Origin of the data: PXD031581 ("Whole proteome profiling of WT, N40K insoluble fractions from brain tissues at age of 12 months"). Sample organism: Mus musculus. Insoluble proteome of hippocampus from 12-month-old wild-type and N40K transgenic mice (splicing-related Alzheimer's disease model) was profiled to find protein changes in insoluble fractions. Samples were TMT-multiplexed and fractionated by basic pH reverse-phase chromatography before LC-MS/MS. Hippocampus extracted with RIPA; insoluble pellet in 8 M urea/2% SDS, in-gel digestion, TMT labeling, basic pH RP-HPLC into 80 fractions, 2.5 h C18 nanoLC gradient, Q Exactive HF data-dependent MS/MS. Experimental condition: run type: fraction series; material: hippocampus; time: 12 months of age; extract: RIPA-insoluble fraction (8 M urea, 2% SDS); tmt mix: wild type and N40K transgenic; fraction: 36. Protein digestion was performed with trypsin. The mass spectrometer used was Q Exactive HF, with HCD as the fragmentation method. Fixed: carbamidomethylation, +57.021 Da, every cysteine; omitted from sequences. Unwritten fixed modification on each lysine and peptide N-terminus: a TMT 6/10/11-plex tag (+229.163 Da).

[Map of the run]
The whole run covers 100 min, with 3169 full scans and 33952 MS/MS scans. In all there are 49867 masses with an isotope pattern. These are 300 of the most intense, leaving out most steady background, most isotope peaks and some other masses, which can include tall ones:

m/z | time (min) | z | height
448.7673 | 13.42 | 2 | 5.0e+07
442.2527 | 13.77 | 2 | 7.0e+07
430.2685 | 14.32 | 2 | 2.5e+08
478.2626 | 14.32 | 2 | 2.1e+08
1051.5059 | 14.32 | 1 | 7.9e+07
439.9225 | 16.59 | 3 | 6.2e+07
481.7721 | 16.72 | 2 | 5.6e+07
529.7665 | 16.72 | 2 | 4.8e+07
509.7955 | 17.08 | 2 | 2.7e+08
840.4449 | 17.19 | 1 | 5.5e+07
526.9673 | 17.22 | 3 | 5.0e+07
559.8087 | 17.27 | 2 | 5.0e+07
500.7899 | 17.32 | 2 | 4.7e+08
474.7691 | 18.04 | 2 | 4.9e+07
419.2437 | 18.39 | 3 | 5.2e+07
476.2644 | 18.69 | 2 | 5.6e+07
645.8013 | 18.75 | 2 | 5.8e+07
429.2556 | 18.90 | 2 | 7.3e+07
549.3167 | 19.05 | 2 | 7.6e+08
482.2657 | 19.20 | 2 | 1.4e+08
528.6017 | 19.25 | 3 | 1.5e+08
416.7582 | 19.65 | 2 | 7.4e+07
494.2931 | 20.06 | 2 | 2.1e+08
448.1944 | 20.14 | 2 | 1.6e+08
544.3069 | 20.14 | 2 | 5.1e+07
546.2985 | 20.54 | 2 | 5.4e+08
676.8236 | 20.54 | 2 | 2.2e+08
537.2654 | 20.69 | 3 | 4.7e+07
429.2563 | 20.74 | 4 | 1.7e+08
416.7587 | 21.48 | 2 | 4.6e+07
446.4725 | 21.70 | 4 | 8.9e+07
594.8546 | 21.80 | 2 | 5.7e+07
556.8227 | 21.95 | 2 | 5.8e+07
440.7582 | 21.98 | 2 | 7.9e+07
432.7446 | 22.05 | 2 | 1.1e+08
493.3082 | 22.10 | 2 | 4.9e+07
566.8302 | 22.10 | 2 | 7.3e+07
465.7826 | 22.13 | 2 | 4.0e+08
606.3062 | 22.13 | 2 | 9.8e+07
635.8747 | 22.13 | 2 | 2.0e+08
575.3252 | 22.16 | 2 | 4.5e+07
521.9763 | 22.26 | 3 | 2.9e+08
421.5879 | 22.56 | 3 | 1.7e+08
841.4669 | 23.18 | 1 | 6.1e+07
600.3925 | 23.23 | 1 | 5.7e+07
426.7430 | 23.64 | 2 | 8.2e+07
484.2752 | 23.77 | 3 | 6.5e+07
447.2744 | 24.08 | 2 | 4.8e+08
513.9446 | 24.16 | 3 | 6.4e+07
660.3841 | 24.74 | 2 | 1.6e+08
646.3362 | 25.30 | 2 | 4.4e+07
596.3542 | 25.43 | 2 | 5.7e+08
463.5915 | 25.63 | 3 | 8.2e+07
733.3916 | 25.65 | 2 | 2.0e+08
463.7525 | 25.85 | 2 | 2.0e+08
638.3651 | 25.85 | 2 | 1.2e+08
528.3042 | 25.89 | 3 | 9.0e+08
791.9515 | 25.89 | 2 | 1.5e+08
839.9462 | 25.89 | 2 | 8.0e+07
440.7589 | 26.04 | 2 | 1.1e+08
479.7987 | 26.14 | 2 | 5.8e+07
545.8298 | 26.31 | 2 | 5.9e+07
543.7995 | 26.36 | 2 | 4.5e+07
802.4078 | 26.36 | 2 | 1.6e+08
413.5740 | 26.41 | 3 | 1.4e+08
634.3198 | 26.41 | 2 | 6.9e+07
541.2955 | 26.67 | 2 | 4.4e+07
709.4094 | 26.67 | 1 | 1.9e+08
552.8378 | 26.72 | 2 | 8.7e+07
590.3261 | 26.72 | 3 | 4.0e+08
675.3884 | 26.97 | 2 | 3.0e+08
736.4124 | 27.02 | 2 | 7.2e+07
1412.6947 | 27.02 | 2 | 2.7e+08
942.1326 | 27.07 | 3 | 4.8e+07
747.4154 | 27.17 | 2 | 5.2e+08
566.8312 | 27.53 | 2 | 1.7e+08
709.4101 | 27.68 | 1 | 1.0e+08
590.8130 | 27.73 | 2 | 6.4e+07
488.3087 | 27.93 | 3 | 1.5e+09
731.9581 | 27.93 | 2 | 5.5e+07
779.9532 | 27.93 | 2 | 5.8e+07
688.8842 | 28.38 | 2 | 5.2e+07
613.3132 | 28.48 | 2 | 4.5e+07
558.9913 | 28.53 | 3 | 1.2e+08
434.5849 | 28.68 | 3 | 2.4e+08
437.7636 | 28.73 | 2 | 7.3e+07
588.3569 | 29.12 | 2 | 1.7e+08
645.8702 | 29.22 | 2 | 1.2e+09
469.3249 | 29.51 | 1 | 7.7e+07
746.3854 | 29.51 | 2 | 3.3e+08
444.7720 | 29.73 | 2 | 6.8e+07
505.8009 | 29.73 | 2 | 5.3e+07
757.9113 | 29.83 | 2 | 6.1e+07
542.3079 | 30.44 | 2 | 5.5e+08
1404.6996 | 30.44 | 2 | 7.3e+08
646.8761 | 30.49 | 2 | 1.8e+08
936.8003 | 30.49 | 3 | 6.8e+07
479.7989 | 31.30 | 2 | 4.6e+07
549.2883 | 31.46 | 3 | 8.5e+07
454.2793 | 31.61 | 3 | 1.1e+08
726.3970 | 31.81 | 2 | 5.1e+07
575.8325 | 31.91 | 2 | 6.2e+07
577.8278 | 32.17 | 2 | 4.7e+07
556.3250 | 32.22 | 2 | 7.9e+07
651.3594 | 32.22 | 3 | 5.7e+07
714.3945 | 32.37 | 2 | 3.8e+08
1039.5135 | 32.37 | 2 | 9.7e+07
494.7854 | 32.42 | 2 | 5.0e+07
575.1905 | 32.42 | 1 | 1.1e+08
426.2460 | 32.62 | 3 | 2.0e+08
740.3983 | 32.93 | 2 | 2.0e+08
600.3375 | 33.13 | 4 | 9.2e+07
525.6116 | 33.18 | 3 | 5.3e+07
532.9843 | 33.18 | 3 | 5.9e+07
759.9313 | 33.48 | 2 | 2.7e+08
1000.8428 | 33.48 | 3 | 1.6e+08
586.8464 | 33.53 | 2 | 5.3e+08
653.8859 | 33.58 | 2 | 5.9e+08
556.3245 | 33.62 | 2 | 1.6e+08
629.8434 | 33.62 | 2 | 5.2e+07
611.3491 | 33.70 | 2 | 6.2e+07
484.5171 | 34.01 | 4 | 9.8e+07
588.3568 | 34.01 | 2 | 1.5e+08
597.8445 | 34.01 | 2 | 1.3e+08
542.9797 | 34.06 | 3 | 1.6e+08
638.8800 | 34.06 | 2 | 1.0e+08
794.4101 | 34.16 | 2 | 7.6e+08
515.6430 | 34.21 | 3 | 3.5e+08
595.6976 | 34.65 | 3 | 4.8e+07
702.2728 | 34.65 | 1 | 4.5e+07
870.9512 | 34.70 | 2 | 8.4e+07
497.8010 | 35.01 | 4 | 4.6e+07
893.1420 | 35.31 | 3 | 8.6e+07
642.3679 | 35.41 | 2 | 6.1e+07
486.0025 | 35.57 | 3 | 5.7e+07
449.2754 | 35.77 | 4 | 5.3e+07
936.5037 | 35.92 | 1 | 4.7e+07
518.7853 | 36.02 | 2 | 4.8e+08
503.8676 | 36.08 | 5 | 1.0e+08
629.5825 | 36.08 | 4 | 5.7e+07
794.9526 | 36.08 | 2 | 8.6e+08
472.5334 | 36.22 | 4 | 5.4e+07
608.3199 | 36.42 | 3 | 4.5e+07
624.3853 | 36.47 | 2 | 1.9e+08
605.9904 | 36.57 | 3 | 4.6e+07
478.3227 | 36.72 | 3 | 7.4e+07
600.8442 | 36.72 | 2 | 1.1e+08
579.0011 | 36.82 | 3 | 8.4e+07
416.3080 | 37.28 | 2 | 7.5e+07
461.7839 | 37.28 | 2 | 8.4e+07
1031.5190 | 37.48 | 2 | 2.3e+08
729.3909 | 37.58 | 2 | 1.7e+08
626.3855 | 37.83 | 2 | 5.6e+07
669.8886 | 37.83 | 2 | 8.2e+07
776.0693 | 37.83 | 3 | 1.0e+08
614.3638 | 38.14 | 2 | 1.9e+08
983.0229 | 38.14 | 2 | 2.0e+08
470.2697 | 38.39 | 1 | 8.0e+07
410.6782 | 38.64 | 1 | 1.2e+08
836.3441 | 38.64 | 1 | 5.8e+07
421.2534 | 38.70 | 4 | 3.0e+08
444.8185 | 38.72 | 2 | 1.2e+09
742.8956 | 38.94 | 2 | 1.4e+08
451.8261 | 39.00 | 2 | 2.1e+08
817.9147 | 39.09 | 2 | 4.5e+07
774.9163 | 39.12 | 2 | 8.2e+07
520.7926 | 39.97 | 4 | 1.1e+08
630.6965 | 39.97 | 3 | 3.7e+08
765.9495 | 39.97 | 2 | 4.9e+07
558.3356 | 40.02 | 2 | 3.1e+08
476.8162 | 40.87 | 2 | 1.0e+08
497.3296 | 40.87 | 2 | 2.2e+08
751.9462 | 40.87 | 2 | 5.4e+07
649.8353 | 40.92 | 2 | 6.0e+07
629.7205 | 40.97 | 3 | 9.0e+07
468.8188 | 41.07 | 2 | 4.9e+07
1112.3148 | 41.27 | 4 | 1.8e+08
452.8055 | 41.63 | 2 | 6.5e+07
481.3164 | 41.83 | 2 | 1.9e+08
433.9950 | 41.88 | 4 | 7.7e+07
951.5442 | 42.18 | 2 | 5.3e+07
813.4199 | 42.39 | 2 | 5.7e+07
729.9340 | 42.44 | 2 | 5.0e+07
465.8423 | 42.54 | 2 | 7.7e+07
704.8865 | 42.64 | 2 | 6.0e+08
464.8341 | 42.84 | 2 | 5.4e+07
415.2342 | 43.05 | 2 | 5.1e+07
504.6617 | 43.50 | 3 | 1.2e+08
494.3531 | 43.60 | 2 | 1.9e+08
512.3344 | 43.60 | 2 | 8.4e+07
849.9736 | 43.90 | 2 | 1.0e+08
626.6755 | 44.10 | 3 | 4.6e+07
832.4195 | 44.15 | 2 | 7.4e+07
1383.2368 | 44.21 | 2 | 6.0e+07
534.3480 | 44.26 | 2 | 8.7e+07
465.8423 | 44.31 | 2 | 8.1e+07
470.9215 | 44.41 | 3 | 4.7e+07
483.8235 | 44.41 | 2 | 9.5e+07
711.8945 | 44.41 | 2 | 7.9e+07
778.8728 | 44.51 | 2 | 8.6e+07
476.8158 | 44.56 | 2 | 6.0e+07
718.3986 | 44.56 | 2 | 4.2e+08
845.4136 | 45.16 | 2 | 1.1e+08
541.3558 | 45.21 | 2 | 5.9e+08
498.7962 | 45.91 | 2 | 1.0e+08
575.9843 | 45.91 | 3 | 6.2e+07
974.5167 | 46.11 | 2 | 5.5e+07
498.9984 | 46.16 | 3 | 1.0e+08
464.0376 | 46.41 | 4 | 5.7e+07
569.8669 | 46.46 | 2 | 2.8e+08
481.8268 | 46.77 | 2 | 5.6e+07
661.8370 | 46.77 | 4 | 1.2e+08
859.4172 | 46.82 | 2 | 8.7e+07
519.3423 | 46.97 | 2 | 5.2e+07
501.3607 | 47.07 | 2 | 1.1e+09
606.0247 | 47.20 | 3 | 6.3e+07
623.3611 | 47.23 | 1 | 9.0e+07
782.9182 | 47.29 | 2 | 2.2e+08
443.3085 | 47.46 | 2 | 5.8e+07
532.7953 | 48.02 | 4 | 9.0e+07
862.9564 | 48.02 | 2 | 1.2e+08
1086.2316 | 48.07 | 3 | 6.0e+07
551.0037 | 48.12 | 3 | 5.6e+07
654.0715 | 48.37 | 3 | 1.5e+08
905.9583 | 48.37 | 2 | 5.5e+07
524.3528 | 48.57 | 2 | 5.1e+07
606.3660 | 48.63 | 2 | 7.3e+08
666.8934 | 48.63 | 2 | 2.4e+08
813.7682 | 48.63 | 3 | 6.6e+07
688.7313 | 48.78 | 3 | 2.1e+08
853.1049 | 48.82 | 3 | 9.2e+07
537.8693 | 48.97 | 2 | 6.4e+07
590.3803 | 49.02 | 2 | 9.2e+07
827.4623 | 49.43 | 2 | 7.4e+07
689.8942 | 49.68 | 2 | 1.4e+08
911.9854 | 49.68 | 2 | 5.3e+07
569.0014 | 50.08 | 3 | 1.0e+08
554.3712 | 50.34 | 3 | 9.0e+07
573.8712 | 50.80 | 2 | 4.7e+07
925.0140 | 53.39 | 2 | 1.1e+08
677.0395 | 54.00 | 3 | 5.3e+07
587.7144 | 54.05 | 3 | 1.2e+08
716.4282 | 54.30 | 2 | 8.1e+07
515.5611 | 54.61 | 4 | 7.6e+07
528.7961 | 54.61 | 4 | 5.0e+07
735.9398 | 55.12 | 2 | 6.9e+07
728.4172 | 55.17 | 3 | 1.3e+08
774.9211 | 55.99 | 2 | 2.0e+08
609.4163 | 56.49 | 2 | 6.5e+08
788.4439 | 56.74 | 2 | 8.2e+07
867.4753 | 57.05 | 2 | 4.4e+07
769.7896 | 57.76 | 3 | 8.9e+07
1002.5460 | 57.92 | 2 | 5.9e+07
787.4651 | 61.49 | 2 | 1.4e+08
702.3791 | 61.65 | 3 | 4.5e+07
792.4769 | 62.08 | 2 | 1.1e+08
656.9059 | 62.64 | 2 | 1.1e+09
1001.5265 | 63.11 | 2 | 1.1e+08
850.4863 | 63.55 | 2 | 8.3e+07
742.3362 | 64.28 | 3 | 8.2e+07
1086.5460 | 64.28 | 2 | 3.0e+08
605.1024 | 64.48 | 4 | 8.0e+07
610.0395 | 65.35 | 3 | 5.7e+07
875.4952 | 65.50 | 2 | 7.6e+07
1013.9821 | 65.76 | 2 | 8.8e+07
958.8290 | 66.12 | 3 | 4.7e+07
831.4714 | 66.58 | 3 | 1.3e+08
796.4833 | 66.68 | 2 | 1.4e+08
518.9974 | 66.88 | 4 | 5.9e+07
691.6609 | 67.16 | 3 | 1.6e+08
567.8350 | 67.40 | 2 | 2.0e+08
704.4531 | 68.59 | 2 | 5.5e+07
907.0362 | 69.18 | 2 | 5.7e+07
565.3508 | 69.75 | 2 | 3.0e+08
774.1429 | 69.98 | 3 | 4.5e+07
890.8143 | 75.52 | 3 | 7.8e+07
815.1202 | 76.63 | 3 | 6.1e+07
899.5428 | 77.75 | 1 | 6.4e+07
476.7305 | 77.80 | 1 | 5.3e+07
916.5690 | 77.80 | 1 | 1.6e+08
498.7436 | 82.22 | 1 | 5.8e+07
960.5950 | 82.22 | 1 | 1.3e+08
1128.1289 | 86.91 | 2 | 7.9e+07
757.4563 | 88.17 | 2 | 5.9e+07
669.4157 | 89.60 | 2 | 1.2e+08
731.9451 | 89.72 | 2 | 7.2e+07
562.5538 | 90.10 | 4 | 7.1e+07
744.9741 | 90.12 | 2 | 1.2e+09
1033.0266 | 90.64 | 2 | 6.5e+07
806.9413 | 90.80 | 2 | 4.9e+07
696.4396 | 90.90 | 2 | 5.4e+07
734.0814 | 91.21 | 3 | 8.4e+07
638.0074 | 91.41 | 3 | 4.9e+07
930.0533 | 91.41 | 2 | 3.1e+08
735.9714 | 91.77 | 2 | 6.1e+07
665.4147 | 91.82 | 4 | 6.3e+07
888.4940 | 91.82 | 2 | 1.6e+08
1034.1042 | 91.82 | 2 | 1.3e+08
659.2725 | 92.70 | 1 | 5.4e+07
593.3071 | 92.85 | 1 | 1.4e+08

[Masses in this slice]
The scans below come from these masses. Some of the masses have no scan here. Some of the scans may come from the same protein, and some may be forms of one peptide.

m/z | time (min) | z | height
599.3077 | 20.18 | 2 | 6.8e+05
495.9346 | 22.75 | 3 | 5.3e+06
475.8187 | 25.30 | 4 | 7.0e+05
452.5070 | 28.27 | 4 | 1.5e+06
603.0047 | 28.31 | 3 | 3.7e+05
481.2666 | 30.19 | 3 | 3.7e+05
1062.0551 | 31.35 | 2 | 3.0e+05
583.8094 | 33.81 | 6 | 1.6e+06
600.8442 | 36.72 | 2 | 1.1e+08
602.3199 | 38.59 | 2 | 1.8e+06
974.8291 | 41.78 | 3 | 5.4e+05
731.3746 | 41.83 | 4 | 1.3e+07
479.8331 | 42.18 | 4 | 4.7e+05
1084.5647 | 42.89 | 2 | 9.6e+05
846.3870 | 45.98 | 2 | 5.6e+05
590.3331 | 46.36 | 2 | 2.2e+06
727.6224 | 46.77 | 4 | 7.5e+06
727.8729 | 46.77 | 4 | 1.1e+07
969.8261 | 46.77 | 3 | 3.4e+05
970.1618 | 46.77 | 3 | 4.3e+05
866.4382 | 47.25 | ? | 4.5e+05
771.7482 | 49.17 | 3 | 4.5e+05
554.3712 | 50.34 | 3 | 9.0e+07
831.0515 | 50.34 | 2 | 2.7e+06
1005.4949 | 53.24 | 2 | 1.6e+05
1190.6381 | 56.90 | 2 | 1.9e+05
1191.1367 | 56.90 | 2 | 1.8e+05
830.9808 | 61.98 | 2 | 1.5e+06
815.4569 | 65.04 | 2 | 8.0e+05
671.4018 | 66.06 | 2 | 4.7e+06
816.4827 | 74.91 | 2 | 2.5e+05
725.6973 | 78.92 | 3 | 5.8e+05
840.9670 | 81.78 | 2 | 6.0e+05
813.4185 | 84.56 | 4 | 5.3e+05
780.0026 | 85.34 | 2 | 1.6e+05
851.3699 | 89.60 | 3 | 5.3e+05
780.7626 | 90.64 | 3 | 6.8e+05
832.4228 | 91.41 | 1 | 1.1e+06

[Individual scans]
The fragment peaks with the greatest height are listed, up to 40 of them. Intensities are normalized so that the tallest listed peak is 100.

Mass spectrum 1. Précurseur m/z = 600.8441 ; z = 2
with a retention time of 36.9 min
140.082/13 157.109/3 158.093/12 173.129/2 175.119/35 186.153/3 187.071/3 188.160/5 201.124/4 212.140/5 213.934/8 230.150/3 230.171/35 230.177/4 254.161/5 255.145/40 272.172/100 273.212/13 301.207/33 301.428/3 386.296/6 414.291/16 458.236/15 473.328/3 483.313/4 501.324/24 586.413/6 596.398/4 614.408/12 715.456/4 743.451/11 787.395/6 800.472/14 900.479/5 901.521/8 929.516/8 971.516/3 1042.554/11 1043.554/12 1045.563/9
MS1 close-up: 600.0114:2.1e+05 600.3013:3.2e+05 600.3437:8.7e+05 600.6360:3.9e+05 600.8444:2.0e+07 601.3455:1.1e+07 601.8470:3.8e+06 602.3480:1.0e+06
Match: AISLEGEPR
Certainty: 99%
Source protein: Disks large homolog 2 (Dlg2, Q91XM9)
Fragment assignments:
157.109,y1-H2O
158.093,y1-NH3
173.129,IS-CO internal
175.119,y1
187.071,EG internal
201.124,IS internal
230.171,tag ion
254.161,y2-H2O
255.145,y2-NH3
272.172,y2
273.212,a1
301.207,b1
386.296,a2
414.291,b2
458.236,y4
473.328,a3
483.313,b3-H2O
501.324,b3
586.413,a4
596.398,b4-H2O
614.408,b4
715.456,a5
743.451,b5
787.395,y7
800.472,b6
900.479,y8
901.521,a7
929.516,b7

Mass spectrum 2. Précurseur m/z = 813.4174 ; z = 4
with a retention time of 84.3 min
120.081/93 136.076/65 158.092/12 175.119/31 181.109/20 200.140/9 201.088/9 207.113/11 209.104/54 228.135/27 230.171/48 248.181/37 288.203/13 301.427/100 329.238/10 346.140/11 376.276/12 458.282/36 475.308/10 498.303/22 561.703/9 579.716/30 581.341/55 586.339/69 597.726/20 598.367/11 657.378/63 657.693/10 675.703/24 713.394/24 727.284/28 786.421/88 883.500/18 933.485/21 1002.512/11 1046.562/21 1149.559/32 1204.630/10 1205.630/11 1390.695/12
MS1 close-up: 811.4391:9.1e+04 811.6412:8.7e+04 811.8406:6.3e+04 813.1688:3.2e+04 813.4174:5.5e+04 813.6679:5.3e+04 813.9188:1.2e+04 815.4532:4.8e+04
Match: VEQAEFSELNLVAHADGTYAVDM[Oxidation]QVLR
Certainty: 85%
Source protein: Synapsin-2 (Syn2, Q64332)
Fragment assignments:
120.081,imm. F
136.076,imm. Y
158.092,y1-NH3
175.119,y1
181.109,AH-CO internal
200.140,LN-CO internal
201.088,AE internal
209.104,AH internal
228.135,LN internal
230.171,tag ion
288.203,y2
329.238,b1
458.282,b2
498.303,y4-NH3
586.339,b3
598.367,y5-CH4SO
657.378,b4
713.394,y6-CH4SO
786.421,b5
883.500,y8-CH4SO
933.485,b6
1002.512,b7-H2O
1046.562,y9-CH4SO
1149.559,b8
1204.630,y11-CH4SO
1205.630,y11-CH4SO M+1
1390.695,y13-CH4SO

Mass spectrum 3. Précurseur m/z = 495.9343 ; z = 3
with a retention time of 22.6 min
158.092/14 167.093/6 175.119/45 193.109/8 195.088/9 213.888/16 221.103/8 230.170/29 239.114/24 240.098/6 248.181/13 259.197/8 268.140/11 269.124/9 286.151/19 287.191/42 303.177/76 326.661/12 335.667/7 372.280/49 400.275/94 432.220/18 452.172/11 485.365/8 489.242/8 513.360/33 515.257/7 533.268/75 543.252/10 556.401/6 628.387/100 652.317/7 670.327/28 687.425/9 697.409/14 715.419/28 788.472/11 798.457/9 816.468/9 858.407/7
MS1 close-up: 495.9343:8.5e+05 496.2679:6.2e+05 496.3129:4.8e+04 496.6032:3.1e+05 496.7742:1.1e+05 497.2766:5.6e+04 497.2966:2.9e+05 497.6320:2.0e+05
Match: GIIDSTHTEQR
Certainty: 99%
Source protein: Plasma membrane calcium-transporting ATPase 2 (Atp2b2, Q9R0K7)
Fragment assignments:
158.092,y1-NH3
175.119,y1
221.103,TH-H2O internal
230.170,tag ion
239.114,TH internal
259.197,a1
286.151,y2-NH3
287.191,b1
303.177,y2
326.661,y5-H2O++
335.667,y5++
372.280,a2
400.275,b2
432.220,y3
485.365,a3
513.360,b3
515.257,y4-H2O
533.268,y4
628.387,b4
652.317,y5-H2O
670.327,y5
687.425,a5
697.409,b5-H2O
715.419,b5
788.472,a6
798.457,b6-H2O
816.468,b6
858.407,y7

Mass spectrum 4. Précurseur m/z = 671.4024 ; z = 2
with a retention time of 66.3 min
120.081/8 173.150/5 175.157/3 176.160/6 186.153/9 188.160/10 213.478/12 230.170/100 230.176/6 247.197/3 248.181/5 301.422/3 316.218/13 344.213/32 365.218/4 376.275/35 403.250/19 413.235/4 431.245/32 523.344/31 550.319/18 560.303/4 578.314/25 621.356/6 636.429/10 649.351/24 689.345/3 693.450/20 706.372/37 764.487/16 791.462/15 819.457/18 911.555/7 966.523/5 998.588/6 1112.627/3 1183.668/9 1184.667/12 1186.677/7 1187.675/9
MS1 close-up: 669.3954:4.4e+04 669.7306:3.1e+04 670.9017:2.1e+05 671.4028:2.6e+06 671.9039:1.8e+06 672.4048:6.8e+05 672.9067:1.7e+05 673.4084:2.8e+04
Match: NSFAGLFK
Certainty: 99%
Source protein: Leucine-rich repeat transmembrane neuronal protein 1 (Lrrtm1, Q8K377)
Fragment assignments:
120.081,imm. F
230.170,tag ion
316.218,a1
344.213,b1
376.275,y1
403.250,a2
413.235,b2-H2O
431.245,b2
523.344,y2
550.319,a3
560.303,b3-H2O
578.314,b3
621.356,a4
636.429,y3
649.351,b4
689.345,b5-NH3
693.450,y4
706.372,b5
764.487,y5
791.462,a6
819.457,b6
911.555,y6
966.523,b7
998.588,y7

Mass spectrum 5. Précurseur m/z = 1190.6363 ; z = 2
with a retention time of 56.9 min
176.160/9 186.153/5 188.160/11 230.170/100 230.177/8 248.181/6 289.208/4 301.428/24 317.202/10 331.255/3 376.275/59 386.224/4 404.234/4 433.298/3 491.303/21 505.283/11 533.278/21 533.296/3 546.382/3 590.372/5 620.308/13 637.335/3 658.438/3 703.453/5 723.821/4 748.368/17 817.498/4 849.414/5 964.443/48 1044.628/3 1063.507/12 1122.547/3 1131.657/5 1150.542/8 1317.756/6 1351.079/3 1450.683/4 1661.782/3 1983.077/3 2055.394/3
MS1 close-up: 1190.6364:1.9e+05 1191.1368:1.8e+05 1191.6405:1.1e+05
Match: SSESQTDVSVSNLNLVDK
Certainty: 99%
Source protein: Trafficking kinesin-binding protein 1 (Trak1, Q6PD31)
Fragment assignments:
230.170,tag ion
289.208,a1
317.202,b1
376.275,y1
386.224,b2-H2O
404.234,b2
491.303,y2
505.283,a3
533.278,b3
590.372,y3
620.308,b4
703.453,y4
748.368,b5
817.498,y5
849.414,b6
964.443,b7
1044.628,y7
1063.507,b8
1122.547,a9
1131.657,y8
1150.542,b9
1317.756,y10
1450.683,b12

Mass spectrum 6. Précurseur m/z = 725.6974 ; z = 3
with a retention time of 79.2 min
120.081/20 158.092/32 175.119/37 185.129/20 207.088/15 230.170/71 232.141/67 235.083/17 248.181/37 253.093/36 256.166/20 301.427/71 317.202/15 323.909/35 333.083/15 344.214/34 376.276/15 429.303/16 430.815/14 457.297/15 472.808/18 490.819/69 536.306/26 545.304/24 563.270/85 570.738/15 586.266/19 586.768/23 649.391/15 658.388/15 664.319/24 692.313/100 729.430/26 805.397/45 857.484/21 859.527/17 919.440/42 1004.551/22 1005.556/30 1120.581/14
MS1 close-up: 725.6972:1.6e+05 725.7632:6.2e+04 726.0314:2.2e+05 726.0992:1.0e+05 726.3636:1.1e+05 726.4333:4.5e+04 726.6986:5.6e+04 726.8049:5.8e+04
Match: SMDELNHDFQALALEGR
Certainty: 99%
Source protein: Pumilio homolog 1 (Pum1, Q80U78)
Fragment assignments:
120.081,imm. F
158.092,y1-NH3
175.119,y1
185.129,AL internal
230.170,tag ion
232.141,y2
253.093,HD internal
256.166,ALA internal
317.202,b1
545.304,y5
563.270,b3
586.266,b8++
586.768,b8++ M+1
658.388,y6
664.319,a4
692.313,b4
729.430,y7
805.397,b5
857.484,y8
919.440,b6
1004.551,y9

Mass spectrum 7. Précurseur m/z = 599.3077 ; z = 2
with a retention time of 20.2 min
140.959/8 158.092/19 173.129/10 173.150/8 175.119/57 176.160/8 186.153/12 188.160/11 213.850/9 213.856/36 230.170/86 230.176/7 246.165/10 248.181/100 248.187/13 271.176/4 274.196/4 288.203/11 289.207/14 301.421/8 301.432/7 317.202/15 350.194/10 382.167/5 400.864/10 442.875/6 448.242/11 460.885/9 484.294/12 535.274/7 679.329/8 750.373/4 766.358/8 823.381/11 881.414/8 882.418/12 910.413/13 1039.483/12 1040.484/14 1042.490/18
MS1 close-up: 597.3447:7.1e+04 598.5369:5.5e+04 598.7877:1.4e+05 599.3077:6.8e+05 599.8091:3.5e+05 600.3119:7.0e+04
Match: SMSSGSGSLR
Certainty: 99%
Source protein: Disks large homolog 2 (Dlg2, Q91XM9) (or a close relative)
Fragment assignments:
158.092,y1-NH3
175.119,y1
230.170,tag ion
271.176,y2-NH3
288.203,y2
289.207,a1
317.202,b1
448.242,b2
535.274,b3
679.329,b5
750.373,y8
766.358,b6
823.381,b7
881.414,y9
882.418,a8
910.413,b8

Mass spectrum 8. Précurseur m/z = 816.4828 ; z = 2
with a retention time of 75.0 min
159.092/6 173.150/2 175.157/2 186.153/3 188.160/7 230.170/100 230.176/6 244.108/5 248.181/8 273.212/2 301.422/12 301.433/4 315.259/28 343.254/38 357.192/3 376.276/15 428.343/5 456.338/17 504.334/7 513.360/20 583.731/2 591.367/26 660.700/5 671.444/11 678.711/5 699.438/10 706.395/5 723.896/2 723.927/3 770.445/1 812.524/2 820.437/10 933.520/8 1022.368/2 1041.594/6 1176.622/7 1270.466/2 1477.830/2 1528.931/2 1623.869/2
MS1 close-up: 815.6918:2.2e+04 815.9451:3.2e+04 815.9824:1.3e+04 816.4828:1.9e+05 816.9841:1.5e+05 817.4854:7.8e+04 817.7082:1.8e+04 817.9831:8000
Match: LIGWLNDSQK
Certainty: 99%
Source protein: E3 ubiquitin-protein ligase listerin (Ltn1, Q6A009)
Fragment assignments:
159.092,imm. W
230.170,tag ion
244.108,GW internal
315.259,a1
343.254,b1
357.192,IGW internal
376.276,y1
428.343,a2
456.338,b2
504.334,y2
513.360,b3
591.367,y3
671.444,a4
699.438,b4
706.395,y4
812.524,b5
820.437,y5
933.520,y6
1041.594,b7
1176.622,y8

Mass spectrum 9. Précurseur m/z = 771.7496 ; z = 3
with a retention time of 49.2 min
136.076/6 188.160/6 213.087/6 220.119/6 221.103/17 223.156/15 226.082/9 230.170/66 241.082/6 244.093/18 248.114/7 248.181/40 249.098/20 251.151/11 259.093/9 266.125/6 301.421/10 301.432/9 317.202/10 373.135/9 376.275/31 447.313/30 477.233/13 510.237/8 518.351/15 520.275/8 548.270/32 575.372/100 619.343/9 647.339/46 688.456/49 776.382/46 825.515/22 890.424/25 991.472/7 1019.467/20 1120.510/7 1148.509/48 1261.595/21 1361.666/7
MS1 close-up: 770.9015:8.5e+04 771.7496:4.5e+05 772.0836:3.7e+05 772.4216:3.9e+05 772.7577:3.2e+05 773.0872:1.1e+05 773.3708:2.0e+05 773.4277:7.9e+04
Match: SCAVENEELVQHLGAAK
Certainty: 99%
Source protein: Trafficking kinesin-binding protein 1 (Trak1, Q6PD31)
Fragment assignments:
223.156,HL-CO internal
226.082,EN-H2O internal
230.170,tag ion
241.082,EE-H2O internal
244.093,EN internal
251.151,HL internal
259.093,EE internal
266.125,QH internal
317.202,b1
373.135,ENE internal
376.275,y1
447.313,y2
477.233,b2
518.351,y3
520.275,a3
548.270,b3
575.372,y4
619.343,a4
647.339,b4
688.456,y5
776.382,b5
825.515,y6
890.424,b6
991.472,a7
1019.467,b7
1120.510,a8
1148.509,b8
1261.595,b9

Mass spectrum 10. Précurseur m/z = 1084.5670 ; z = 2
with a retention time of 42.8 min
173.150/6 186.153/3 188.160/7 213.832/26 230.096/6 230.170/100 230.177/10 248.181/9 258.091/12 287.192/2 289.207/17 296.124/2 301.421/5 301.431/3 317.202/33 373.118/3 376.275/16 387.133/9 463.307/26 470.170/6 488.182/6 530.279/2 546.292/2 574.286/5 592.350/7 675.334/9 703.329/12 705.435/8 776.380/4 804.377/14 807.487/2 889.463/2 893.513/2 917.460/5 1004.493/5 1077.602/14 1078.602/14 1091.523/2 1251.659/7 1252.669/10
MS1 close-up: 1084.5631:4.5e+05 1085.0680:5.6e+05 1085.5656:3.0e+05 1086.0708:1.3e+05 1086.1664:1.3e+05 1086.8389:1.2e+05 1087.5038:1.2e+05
Match: SPCETISSPSSTLESK
Certainty: 99%
Source protein: Protein TANC1 (Tanc1, Q0VGY8)
Fragment assignments:
230.096,PC-CO internal
230.170,tag ion
258.091,PC internal
289.207,a1
317.202,b1
376.275,y1
387.133,PCE internal
463.307,y2
488.182,PCET internal
546.292,a3
574.286,b3
592.350,y3
675.334,a4
703.329,b4
705.435,y4
776.380,a5
804.377,b5
889.463,a6
893.513,y6
917.460,b6
1004.493,b7
1077.602,y8
1078.602,y8 M+1
1091.523,b8
1251.659,y10
1252.669,y10 M+1

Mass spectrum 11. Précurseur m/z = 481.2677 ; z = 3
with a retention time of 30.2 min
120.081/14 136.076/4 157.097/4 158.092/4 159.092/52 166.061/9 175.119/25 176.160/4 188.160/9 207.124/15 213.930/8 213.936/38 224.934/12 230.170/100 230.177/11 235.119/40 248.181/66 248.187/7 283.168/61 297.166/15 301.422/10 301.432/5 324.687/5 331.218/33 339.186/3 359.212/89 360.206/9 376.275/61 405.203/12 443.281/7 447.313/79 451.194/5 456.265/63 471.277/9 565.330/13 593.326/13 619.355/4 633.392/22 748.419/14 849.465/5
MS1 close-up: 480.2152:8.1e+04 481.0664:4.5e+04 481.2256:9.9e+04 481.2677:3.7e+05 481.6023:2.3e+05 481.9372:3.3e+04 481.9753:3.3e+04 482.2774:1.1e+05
Match: EPHTDWAK
Certainty: 99%
Source protein: Synapsin-2 (Syn2, Q64332) (or a close relative)
Fragment assignments:
159.092,imm. W
207.124,PH-CO internal
230.170,tag ion
235.119,PH internal
297.166,b3++
331.218,a1
359.212,b1
376.275,y1
405.203,b5++
447.313,y2
451.194,PHTD internal
456.265,b2
565.330,a3
593.326,b3
633.392,y3
748.419,y4
849.465,y5

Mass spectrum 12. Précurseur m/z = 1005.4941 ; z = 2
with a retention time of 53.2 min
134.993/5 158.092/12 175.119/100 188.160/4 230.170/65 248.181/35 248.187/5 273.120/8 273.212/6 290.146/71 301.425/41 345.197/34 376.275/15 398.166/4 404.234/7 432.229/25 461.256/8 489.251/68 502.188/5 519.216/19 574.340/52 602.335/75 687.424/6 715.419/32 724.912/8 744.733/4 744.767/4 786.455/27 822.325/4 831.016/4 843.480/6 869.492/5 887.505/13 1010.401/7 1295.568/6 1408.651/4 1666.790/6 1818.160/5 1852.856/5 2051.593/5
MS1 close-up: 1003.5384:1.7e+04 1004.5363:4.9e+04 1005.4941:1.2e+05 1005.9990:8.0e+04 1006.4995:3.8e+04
Match: DSGIIATITSSSENDDR
Certainty: 99%
Source protein: Protein TANC1 (Tanc1, Q0VGY8)
Fragment assignments:
158.092,y1-NH3
175.119,y1
230.170,tag ion
273.120,y2-NH3
290.146,y2
345.197,b1
404.234,a2
432.229,b2
461.256,a3
489.251,b3
502.188,y4-NH3
519.216,y4
574.340,a4
602.335,b4
687.424,a5
715.419,b5
786.455,b6
822.325,y7
869.492,b7-H2O
887.505,b7
1010.401,y9
1295.568,y12
1408.651,y13

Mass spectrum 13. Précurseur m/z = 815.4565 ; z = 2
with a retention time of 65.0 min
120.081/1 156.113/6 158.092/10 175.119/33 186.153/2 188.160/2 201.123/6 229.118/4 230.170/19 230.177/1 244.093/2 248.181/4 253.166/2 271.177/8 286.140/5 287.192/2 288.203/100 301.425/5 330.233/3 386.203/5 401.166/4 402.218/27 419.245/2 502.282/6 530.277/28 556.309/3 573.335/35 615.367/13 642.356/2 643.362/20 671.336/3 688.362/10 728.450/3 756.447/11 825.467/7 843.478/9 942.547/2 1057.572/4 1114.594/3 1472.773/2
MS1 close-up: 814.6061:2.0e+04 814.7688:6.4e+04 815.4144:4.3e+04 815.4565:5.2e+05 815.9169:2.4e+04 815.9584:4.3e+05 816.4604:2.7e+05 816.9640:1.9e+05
Match: GDQILSVN[Deamidated]GIDLR
Certainty: 99%
Source protein: Disks large homolog 2 (Dlg2, Q91XM9)
Fragment assignments:
158.092,y1-NH3
175.119,y1
201.123,LS internal
229.118,ID internal
230.170,tag ion
244.093,DQ internal
271.177,y2-NH3
286.140,N[Deamidated]GI internal
287.192,b1
288.203,y2
386.203,y3-NH3
401.166,N[Deamidated]GID internal
402.218,b2
502.282,a3
530.277,b3
556.309,y5-NH3
573.335,y5
615.367,a4
643.362,b4
671.336,y6-NH3
688.362,y6
728.450,a5
756.447,b5
825.467,b6-H2O
843.478,b6
942.547,b7
1057.572,b8
1114.594,b9

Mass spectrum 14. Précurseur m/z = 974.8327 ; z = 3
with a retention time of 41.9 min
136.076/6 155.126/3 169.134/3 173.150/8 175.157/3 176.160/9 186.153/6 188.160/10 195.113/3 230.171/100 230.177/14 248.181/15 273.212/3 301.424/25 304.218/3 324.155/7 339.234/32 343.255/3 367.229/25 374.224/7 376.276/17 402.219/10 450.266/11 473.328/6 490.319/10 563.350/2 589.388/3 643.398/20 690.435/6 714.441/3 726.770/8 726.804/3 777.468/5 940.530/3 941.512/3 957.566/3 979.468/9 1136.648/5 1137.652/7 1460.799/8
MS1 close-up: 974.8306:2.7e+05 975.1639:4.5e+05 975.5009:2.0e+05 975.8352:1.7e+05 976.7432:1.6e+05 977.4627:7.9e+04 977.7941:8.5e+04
Match: HM[Oxidation]LGEDDYTRPPEPVYSTVNK
Certainty: 90%
Source protein: Disks large homolog 2 (Dlg2, Q91XM9)
Fragment assignments:
136.076,imm. Y
230.171,tag ion
324.155,PPE internal
339.234,a1
367.229,b1
376.276,y1
450.266,b2-CH4SO
490.319,y2
563.350,b3-CH4SO
589.388,y3
690.435,y4
777.468,y5
940.530,y6
979.468,b7-CH4SO
1136.648,y8
1137.652,y8 M+1

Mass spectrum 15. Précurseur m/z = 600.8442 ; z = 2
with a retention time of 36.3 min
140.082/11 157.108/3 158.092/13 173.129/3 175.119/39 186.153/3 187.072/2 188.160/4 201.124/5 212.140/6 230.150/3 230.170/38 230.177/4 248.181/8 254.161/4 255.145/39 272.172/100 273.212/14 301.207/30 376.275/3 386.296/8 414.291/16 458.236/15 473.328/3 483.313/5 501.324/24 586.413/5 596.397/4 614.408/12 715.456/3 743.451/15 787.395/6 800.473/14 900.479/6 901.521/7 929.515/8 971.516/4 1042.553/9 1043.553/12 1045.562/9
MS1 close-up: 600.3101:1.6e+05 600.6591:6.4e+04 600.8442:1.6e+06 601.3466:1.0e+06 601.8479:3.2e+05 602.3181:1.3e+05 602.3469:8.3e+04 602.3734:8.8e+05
The same precursor as scan 1. Recurring here: scan 1's b5, b6, b7, y1, y2, y4, y7 and y8.
Match: AISLEGEPR
Certainty: 99%
Source protein: Disks large homolog 2 (Dlg2, Q91XM9)
Fragment assignments:
157.108,y1-H2O
158.092,y1-NH3
173.129,IS-CO internal
175.119,y1
187.072,EG internal
201.124,IS internal
230.170,tag ion
254.161,y2-H2O
255.145,y2-NH3
272.172,y2
273.212,a1
301.207,b1
386.296,a2
414.291,b2
458.236,y4
473.328,a3
483.313,b3-H2O
501.324,b3
586.413,a4
596.397,b4-H2O
614.408,b4
715.456,a5
743.451,b5
787.395,y7
800.473,b6
900.479,y8
901.521,a7
929.515,b7

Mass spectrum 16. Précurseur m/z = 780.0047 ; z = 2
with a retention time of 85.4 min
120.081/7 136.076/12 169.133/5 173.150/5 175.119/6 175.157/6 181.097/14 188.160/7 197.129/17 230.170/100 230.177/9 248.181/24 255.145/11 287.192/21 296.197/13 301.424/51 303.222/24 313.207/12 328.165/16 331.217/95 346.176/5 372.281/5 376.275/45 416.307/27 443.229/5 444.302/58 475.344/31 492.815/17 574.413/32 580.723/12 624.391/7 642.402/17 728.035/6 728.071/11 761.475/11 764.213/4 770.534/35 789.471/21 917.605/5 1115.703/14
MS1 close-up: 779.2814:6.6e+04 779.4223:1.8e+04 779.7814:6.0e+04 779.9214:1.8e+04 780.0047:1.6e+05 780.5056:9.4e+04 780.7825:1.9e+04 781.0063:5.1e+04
Match: TLPTFPVVVK
Certainty: 99%
Source protein: Synapsin-2 (Syn2, Q64332)
Fragment assignments:
120.081,imm. F
169.133,PV-CO internal
197.129,PV internal
230.170,tag ion
296.197,PVV internal
303.222,a1
328.165,PTF-H2O internal
331.217,b1
346.176,PTF internal
376.275,y1
416.307,a2
443.229,PTFP internal
444.302,b2
475.344,y2
574.413,y3
624.391,b4-H2O
642.402,b4
761.475,a5
770.534,y5
789.471,b5
917.605,y6
1115.703,y8

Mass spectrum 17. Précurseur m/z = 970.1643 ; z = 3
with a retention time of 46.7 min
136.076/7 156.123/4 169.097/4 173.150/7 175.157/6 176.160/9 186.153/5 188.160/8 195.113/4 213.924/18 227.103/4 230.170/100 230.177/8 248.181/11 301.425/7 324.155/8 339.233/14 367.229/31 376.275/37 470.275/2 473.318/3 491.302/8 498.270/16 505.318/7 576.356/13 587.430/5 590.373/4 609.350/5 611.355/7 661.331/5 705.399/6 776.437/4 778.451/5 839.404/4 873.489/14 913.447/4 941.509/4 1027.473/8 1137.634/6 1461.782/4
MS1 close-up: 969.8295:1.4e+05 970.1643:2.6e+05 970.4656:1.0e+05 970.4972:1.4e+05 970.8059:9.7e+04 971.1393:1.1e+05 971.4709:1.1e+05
Match: HMLGEDDYTRPPEPVYSTVN[Deamidated]K with an M+1 precursor
Certainty: 70%
Source protein: Disks large homolog 2 (Dlg2, Q91XM9), if the peptide is right
Fragment assignments:
136.076,imm. Y
230.170,tag ion
324.155,PPE internal
339.233,a1
367.229,b1
376.275,y1
470.275,a2
491.302,y2
498.270,b2
590.373,y3
611.355,b3
778.451,y5
941.509,y6
1027.473,b7
1137.634,y8

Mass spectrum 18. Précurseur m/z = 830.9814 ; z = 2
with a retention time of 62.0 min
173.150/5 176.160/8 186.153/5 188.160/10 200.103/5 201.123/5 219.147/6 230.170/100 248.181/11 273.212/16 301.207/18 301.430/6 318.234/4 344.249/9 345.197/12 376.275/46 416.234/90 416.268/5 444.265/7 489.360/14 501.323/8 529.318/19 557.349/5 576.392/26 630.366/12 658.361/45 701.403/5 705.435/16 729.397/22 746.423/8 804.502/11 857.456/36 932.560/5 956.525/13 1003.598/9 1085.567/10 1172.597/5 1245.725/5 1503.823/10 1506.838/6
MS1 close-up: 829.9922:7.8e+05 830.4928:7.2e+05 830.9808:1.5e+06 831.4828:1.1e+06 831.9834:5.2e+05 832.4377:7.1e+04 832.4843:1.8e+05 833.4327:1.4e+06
Match: ADLEAQVESLK
Certainty: 99%
Source protein: Keratin, type I cuticular Ha5 (Krt35, Q497I4) (or a close relative), a common contaminant
Fragment assignments:
200.103,AQ internal
201.123,SL internal
230.170,tag ion
273.212,a1
301.207,b1
376.275,y1
416.234,b2
489.360,y2
501.323,a3
529.318,b3
576.392,y3
630.366,a4
658.361,b4
701.403,a5
705.435,y4
729.397,b5
804.502,y5
857.456,b6
932.560,y6
956.525,b7
1003.598,y7
1085.567,b8
1172.597,b9
1245.725,y9

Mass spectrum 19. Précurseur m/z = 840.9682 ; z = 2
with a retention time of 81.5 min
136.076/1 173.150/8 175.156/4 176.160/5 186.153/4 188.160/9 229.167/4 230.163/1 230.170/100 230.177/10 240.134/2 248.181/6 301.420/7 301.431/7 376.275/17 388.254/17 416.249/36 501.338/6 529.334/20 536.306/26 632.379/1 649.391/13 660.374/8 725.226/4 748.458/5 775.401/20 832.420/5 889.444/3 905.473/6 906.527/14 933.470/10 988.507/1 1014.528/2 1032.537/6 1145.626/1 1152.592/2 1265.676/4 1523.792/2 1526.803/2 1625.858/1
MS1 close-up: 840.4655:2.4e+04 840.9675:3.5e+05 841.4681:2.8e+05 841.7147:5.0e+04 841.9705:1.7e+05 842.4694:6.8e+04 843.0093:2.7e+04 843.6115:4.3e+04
Match: WLMDGTVLCK
Certainty: 99%
Source protein: Transgelin-3 (Tagln3, Q9R1Q8)
Fragment assignments:
230.170,tag ion
376.275,y1
388.254,a1
416.249,b1
501.338,a2
529.334,b2
536.306,y2
632.379,a3
649.391,y3
660.374,b3
748.458,y4
775.401,b4
832.420,b5
905.473,a6
906.527,y6
933.470,b6
1014.528,b7-H2O
1032.537,b7
1145.626,b8
1152.592,y8
1265.676,y9

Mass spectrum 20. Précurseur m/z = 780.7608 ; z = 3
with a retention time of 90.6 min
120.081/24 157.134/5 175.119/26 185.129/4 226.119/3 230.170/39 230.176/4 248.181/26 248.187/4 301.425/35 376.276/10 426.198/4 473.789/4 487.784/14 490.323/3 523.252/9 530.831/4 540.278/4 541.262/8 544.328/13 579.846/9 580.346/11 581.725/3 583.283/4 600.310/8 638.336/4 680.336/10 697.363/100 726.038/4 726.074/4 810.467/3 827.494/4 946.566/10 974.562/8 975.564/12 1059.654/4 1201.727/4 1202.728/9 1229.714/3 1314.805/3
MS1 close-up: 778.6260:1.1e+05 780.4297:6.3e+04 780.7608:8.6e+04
Match: RAALEGFLAALQGDPPQAER with an M+1 precursor
Certainty: 85%
Source protein: Amyloid beta precursor like protein 1 (Aplp1, Q03157)
Fragment assignments:
120.081,imm. F
157.134,AL-CO internal
175.119,y1
185.129,AL internal
226.119,PQ internal
230.170,tag ion
426.198,PQAE internal
487.784,b7++
523.252,PPQAE internal
544.328,b8++
579.846,b9++
580.346,b9++ M+1
583.283,y5-NH3
600.310,y5
680.336,y6-NH3
697.363,y6
810.467,b6-NH3
827.494,b6
946.566,a7
974.562,b7
975.564,b7 M+1
1201.727,a10
1202.728,a10 M+1
1229.714,b10

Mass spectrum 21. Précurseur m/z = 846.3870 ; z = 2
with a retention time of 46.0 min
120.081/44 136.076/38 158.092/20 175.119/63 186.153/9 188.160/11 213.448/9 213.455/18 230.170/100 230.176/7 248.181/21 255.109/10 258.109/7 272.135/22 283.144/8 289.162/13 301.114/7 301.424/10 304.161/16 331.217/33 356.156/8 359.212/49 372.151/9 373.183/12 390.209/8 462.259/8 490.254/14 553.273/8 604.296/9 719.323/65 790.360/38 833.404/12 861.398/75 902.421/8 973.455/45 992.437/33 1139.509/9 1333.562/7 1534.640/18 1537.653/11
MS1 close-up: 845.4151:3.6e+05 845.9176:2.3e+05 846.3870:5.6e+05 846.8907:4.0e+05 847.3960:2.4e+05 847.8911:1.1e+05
Match: EMNDAAMFYTNR
Certainty: 90%
Source protein: Adenylyl cyclase-associated protein 1 (Cap1, P40124)
Fragment assignments:
120.081,imm. F
136.076,imm. Y
158.092,y1-NH3
175.119,y1
230.170,tag ion
258.109,DAA internal
272.135,y2-NH3
289.162,y2
301.114,NDA internal
331.217,a1
359.212,b1
372.151,NDAA internal
373.183,y3-NH3
390.209,y3
462.259,a2
490.254,b2
553.273,y4
604.296,b3
719.323,b4
790.360,b5
833.404,a6
861.398,b6
902.421,y7
973.455,y8
992.437,b7
1139.509,b8
1333.562,y11

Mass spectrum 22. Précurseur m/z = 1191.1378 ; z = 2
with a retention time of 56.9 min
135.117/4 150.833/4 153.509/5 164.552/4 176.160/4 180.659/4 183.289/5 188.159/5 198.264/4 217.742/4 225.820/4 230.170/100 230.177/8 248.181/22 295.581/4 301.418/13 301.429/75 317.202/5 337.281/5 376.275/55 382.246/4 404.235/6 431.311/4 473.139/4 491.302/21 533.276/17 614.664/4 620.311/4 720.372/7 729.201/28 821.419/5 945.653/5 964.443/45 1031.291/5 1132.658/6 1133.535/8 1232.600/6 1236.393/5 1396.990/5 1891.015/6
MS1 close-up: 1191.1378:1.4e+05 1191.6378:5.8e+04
Match: SSESQTDVSVSNLNLVDK with an M+1 precursor
Certainty: 85%
Source protein: Trafficking kinesin-binding protein 1 (Trak1, Q6PD31)
Fragment assignments:
230.170,tag ion
317.202,b1
376.275,y1
404.235,b2
491.302,y2
533.276,b3
620.311,b4
964.443,b7

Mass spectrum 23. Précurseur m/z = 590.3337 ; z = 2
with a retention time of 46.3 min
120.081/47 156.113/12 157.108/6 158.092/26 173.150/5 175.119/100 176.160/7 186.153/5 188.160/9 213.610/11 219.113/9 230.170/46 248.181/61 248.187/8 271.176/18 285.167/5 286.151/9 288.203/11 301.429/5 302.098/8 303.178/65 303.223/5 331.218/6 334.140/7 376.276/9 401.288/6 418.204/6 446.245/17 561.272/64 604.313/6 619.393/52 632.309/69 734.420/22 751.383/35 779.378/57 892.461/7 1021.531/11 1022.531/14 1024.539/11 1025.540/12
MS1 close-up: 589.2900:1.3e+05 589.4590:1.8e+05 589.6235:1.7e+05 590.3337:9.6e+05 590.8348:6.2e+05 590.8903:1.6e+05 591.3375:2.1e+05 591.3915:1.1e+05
Match: TDDAFILR
Certainty: 99%
Source protein: Clavesin-1 (Clvs1, Q9D4C9) (or a close relative)
Fragment assignments:
120.081,imm. F
157.108,y1-H2O
158.092,y1-NH3
175.119,y1
219.113,AF internal
230.170,tag ion
271.176,y2-NH3
288.203,y2
302.098,DDA internal
303.223,a1
331.218,b1
334.140,DAF internal
401.288,y3
446.245,b2
561.272,b3
604.313,a4
619.393,y5
632.309,b4
734.420,y6
751.383,a5
779.378,b5
892.461,b6

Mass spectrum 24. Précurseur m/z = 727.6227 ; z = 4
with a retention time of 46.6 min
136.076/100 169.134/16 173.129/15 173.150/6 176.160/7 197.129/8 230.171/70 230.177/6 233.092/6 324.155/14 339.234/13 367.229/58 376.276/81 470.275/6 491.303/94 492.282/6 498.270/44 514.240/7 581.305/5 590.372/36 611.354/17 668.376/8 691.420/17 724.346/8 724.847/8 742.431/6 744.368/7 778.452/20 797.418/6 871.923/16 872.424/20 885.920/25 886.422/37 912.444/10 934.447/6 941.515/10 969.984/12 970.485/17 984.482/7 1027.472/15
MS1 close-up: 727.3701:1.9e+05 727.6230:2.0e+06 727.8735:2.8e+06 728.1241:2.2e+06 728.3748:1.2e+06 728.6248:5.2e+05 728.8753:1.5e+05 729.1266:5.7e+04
Match: HMLGEDDYTRPPEPVYSTVN[Deamidated]K
Certainty: 99%
Source protein: Disks large homolog 2 (Dlg2, Q91XM9)
Fragment assignments:
136.076,imm. Y
169.134,PV-CO internal
197.129,PV internal
230.171,tag ion
324.155,PPE internal
339.234,a1
367.229,b1
376.276,y1
470.275,a2
491.303,y2
498.270,b2
514.240,b7++
590.372,y3
611.354,b3
668.376,b4
691.420,y4
724.346,b10++
724.847,b10++ M+1
778.452,y5
797.418,b5
885.920,b13++
886.422,b13++ M+1
912.444,b6
934.447,b14++
941.515,y6
1027.472,b7

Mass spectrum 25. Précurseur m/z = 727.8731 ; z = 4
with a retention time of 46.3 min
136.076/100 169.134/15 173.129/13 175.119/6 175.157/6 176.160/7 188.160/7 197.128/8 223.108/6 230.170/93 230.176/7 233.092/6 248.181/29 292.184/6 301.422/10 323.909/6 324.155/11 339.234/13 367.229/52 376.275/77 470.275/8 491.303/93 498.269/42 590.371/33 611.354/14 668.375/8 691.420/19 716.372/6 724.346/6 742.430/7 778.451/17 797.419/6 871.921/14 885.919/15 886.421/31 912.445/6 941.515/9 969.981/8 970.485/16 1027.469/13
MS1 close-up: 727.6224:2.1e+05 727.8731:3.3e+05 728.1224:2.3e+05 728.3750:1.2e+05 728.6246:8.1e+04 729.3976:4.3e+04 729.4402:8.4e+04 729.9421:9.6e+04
Match: HMLGEDDYTRPPEPVYSTVN[Deamidated]K with an M+1 precursor
Certainty: 90%
Source protein: Disks large homolog 2 (Dlg2, Q91XM9)
Fragment assignments:
136.076,imm. Y
169.134,PV-CO internal
197.128,PV internal
230.170,tag ion
324.155,PPE internal
339.234,a1
367.229,b1
376.275,y1
470.275,a2
491.303,y2
498.269,b2
590.371,y3
611.354,b3
668.375,b4
691.420,y4
724.346,b10++
778.451,y5
797.419,b5
885.919,b13++
886.421,b13++ M+1
912.445,b6
941.515,y6
1027.469,b7

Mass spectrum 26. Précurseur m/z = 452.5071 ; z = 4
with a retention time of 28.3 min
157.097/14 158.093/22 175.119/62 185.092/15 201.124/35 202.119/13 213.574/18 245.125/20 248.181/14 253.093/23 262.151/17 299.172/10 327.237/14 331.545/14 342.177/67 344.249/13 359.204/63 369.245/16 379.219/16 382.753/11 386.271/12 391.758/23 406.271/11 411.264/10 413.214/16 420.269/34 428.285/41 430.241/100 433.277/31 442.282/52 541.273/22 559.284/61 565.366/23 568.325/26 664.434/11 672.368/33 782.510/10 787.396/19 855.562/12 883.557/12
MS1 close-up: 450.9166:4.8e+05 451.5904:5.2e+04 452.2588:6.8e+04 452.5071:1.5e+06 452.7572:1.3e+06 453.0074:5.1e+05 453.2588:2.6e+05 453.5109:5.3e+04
Match: RPVVTTHDLEAPSR
Certainty: 99%
Source protein: Microtubule-associated protein 1S (Map1s, Q8C052)
Fragment assignments:
157.097,PS-CO internal
158.093,y1-NH3
175.119,y1
185.092,PS internal
201.124,VT internal
245.125,y2-NH3
253.093,HD internal
262.151,y2
342.177,y3-NH3
359.204,y3
379.219,b8+++
382.753,b5-H2O++
386.271,b1
391.758,b5++
413.214,y4-NH3
430.241,y4
433.277,b6-H2O++
442.282,b6++
541.273,y5-H2O
559.284,y5
565.366,b3-NH3
568.325,b8++
664.434,b4-NH3
672.368,y6
782.510,b5
787.396,y7
855.562,a6
883.557,b6

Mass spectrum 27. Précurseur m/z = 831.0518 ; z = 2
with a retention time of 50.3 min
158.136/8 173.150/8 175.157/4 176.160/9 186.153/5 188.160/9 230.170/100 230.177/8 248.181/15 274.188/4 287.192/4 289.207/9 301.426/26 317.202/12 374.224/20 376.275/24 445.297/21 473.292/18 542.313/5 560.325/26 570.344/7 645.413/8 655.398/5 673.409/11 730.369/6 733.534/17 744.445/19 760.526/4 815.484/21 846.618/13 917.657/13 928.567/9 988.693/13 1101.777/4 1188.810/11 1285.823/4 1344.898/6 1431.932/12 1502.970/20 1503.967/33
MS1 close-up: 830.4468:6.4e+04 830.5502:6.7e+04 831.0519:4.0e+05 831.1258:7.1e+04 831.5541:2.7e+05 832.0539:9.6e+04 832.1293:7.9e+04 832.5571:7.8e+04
Match: SGVSLAALKK
Certainty: 99%
Source protein: Histone H1.4 (H1-4, P43274) (or a close relative)
Fragment assignments:
230.170,tag ion
289.207,a1
317.202,b1
374.224,b2
376.275,y1
445.297,a3
473.292,b3
542.313,b4-H2O
560.325,b4
645.413,a5
655.398,b5-H2O
673.409,b5
733.534,y2
744.445,b6
815.484,b7
846.618,y3
917.657,y4
928.567,b8
988.693,y5
1101.777,y6
1188.810,y7
1285.823,b9
1344.898,y9

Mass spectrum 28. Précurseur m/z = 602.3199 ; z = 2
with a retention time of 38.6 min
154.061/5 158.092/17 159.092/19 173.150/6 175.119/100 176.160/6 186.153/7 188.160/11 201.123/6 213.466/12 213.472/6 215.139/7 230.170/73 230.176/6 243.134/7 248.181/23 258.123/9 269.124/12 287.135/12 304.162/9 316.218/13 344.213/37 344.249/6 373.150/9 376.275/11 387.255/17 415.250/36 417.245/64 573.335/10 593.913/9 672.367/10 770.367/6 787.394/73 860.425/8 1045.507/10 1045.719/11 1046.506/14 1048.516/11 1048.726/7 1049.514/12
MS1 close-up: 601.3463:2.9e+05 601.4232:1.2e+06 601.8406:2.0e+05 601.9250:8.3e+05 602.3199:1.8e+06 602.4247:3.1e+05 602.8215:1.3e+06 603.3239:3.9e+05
Match: NAWADIER
Certainty: 99%
Source protein: Sorting nexin-4 (Snx4, Q91YJ2)
Fragment assignments:
158.092,y1-NH3
159.092,imm. W
175.119,y1
215.139,IE-CO internal
230.170,tag ion
243.134,IE internal
258.123,AW internal
287.135,y2-NH3
304.162,y2
316.218,a1
344.213,b1
373.150,WAD internal
387.255,a2
415.250,b2
417.245,y3
573.335,a3
672.367,b4
770.367,b5-NH3
787.394,b5
860.425,y7

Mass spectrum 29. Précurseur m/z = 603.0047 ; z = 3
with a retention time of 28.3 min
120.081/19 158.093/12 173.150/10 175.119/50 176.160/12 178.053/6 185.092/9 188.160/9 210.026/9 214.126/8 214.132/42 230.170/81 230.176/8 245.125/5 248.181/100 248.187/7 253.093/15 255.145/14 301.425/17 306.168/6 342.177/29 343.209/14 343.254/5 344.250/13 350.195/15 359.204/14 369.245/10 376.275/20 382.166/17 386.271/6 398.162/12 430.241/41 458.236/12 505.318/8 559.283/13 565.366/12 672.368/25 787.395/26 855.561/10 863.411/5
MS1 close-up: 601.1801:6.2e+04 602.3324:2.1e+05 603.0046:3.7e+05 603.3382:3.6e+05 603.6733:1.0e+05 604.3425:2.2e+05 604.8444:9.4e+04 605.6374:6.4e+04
Same neutral mass as scan 26, in a different charge state and at about the same time. Recurring here: that scan's b1, y1, y3, y4, y5, y6 and y7.
Match: RPVVTTHDLEAPSR
Certainty: 99%
Source protein: Microtubule-associated protein 1S (Map1s, Q8C052)
Fragment assignments:
158.093,y1-NH3
175.119,y1
230.170,tag ion
245.125,y2-NH3
342.177,y3-NH3
359.204,y3
386.271,b1
430.241,y4
559.283,y5
565.366,b3-NH3
672.368,y6
787.395,y7

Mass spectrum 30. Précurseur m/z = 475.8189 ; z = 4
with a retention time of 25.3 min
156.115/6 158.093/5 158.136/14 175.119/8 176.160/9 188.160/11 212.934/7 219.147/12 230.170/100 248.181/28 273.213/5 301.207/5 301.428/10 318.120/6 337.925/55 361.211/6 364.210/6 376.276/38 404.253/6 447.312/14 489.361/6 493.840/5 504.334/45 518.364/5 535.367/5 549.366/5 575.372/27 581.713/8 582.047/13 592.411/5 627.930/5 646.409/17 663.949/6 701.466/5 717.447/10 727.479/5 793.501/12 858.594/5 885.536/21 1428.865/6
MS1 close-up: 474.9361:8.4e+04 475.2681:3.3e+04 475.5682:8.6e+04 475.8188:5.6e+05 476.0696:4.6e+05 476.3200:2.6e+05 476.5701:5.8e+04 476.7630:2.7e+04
Match: AKKPAAAAGAK
Certainty: 99%
Source protein: Histone H1.4 (H1-4, P43274) (or a close relative)
Fragment assignments:
230.170,tag ion
273.213,a1
301.207,b1
376.276,y1
447.312,y2
504.334,y3
575.372,y4
592.411,b5++
627.930,b6++
646.409,y5
717.447,y6
727.479,b9++
885.536,y8

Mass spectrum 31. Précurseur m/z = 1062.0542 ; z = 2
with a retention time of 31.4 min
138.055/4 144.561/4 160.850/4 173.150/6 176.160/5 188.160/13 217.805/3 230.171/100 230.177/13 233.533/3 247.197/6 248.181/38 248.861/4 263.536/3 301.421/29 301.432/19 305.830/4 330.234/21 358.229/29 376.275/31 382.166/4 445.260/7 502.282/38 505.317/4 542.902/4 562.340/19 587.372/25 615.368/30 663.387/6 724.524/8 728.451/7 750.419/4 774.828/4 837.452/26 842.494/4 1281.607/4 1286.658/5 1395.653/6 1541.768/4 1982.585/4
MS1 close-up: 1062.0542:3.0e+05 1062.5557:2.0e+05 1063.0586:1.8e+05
Match: QSGILNNSQDSSTGEK
Certainty: 99%
Source protein: Zinc finger protein 941 (Zfp941, Q3URY5)
Fragment assignments:
230.171,tag ion
330.234,a1
358.229,b1
376.275,y1
445.260,b2
502.282,b3
505.317,y2
562.340,y3
587.372,a4
615.368,b4
663.387,y4
728.451,b5
750.419,y5
837.452,y6
842.494,b6
1281.607,y10
1286.658,b10
1395.653,y11

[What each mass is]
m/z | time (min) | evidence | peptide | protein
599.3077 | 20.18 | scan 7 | SMSSGSGSLR | Dlg2 (or a close relative)
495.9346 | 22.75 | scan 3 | GIIDSTHTEQR | Atp2b2
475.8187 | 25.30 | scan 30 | AKKPAAAAGAK | H1-4 (or a close relative)
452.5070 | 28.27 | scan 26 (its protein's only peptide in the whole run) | RPVVTTHDLEAPSR | Map1s (rests on one peptide)
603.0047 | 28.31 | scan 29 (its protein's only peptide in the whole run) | RPVVTTHDLEAPSR | Map1s (rests on one peptide)
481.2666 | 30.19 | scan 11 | EPHTDWAK | Syn2 (or a close relative)
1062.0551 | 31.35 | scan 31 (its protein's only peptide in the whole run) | QSGILNNSQDSSTGEK | Zfp941 (rests on one peptide)
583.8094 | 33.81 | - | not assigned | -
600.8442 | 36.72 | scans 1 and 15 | AISLEGEPR | Dlg2
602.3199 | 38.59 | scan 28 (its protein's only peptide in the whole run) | NAWADIER | Snx4 (rests on one peptide)
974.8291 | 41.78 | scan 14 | HM[Oxidation]LGEDDYTRPPEPVYSTVNK | Dlg2
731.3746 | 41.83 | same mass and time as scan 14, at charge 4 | HM[Oxidation]LGEDDYTRPPEPVYSTVNK | Dlg2
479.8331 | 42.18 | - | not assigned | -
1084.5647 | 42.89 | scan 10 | SPCETISSPSSTLESK | Tanc1
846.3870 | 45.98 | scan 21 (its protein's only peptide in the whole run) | EMNDAAMFYTNR | Cap1 (rests on one peptide)
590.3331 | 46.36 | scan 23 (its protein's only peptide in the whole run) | TDDAFILR | Clvs1 (or a close relative) (rests on one peptide)
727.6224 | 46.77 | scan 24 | HMLGEDDYTRPPEPVYSTVN[Deamidated]K | Dlg2
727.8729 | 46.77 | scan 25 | HMLGEDDYTRPPEPVYSTVN[Deamidated]K with an M+1 precursor | Dlg2
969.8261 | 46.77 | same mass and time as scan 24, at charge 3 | HMLGEDDYTRPPEPVYSTVN[Deamidated]K | Dlg2
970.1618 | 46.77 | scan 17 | HMLGEDDYTRPPEPVYSTVN[Deamidated]K with an M+1 precursor (uncertain) | Dlg2, if the peptide is right
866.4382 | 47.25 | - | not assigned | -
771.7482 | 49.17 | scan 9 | SCAVENEELVQHLGAAK | Trak1
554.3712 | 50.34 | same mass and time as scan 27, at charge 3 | SGVSLAALKK | H1-4 (or a close relative)
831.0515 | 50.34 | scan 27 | SGVSLAALKK | H1-4 (or a close relative)
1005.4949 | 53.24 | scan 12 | DSGIIATITSSSENDDR | Tanc1
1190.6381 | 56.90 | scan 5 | SSESQTDVSVSNLNLVDK | Trak1
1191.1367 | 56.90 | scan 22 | SSESQTDVSVSNLNLVDK with an M+1 precursor | Trak1
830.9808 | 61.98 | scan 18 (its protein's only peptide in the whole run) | ADLEAQVESLK | Krt35 (or a close relative), a contaminant (rests on one peptide)
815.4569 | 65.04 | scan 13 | GDQILSVN[Deamidated]GIDLR | Dlg2
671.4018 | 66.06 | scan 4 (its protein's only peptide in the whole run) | NSFAGLFK | Lrrtm1 (rests on one peptide)
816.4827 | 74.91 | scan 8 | LIGWLNDSQK | Ltn1
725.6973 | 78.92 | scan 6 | SMDELNHDFQALALEGR | Pum1
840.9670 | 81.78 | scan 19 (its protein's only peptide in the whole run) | WLMDGTVLCK | Tagln3 (rests on one peptide)
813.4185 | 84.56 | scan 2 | VEQAEFSELNLVAHADGTYAVDM[Oxidation]QVLR | Syn2
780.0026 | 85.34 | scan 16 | TLPTFPVVVK | Syn2
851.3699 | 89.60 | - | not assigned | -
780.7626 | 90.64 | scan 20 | RAALEGFLAALQGDPPQAER with an M+1 precursor | Aplp1
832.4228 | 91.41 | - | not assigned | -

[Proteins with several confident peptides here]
- Scans 1, 7, 13, 14, 15, 24 and 25: 4 peptides of Disks large homolog 2 (Dlg2, Q91XM9). These scans cover residues 333-353, 412-420, 464-476 and 523-532 of its 852 residues. 1 of the peptides could also come from a close relative. Scan 17 may belong here too.
- Scans 2, 11 and 16: 3 peptides of Synapsin-2 (Syn2, Q64332). These scans cover residues 122-129, 144-170 and 261-270 of its 586 residues. 1 of the peptides could also come from a close relative.
- Scans 5, 9 and 22: 2 peptides of Trafficking kinesin-binding protein 1 (Trak1, Q6PD31). These scans cover residues 299-315 and 827-844 of its 939 residues.
- Scans 10 and 12: 2 peptides of Protein TANC1 (Tanc1, Q0VGY8). These scans cover residues 204-236 of its 1856 residues.
- Scans 27 and 30: 2 peptides of Histone H1.4 (H1-4, P43274). These scans cover residues 55-64 and 158-168 of its 219 residues. Each could also come from a close relative.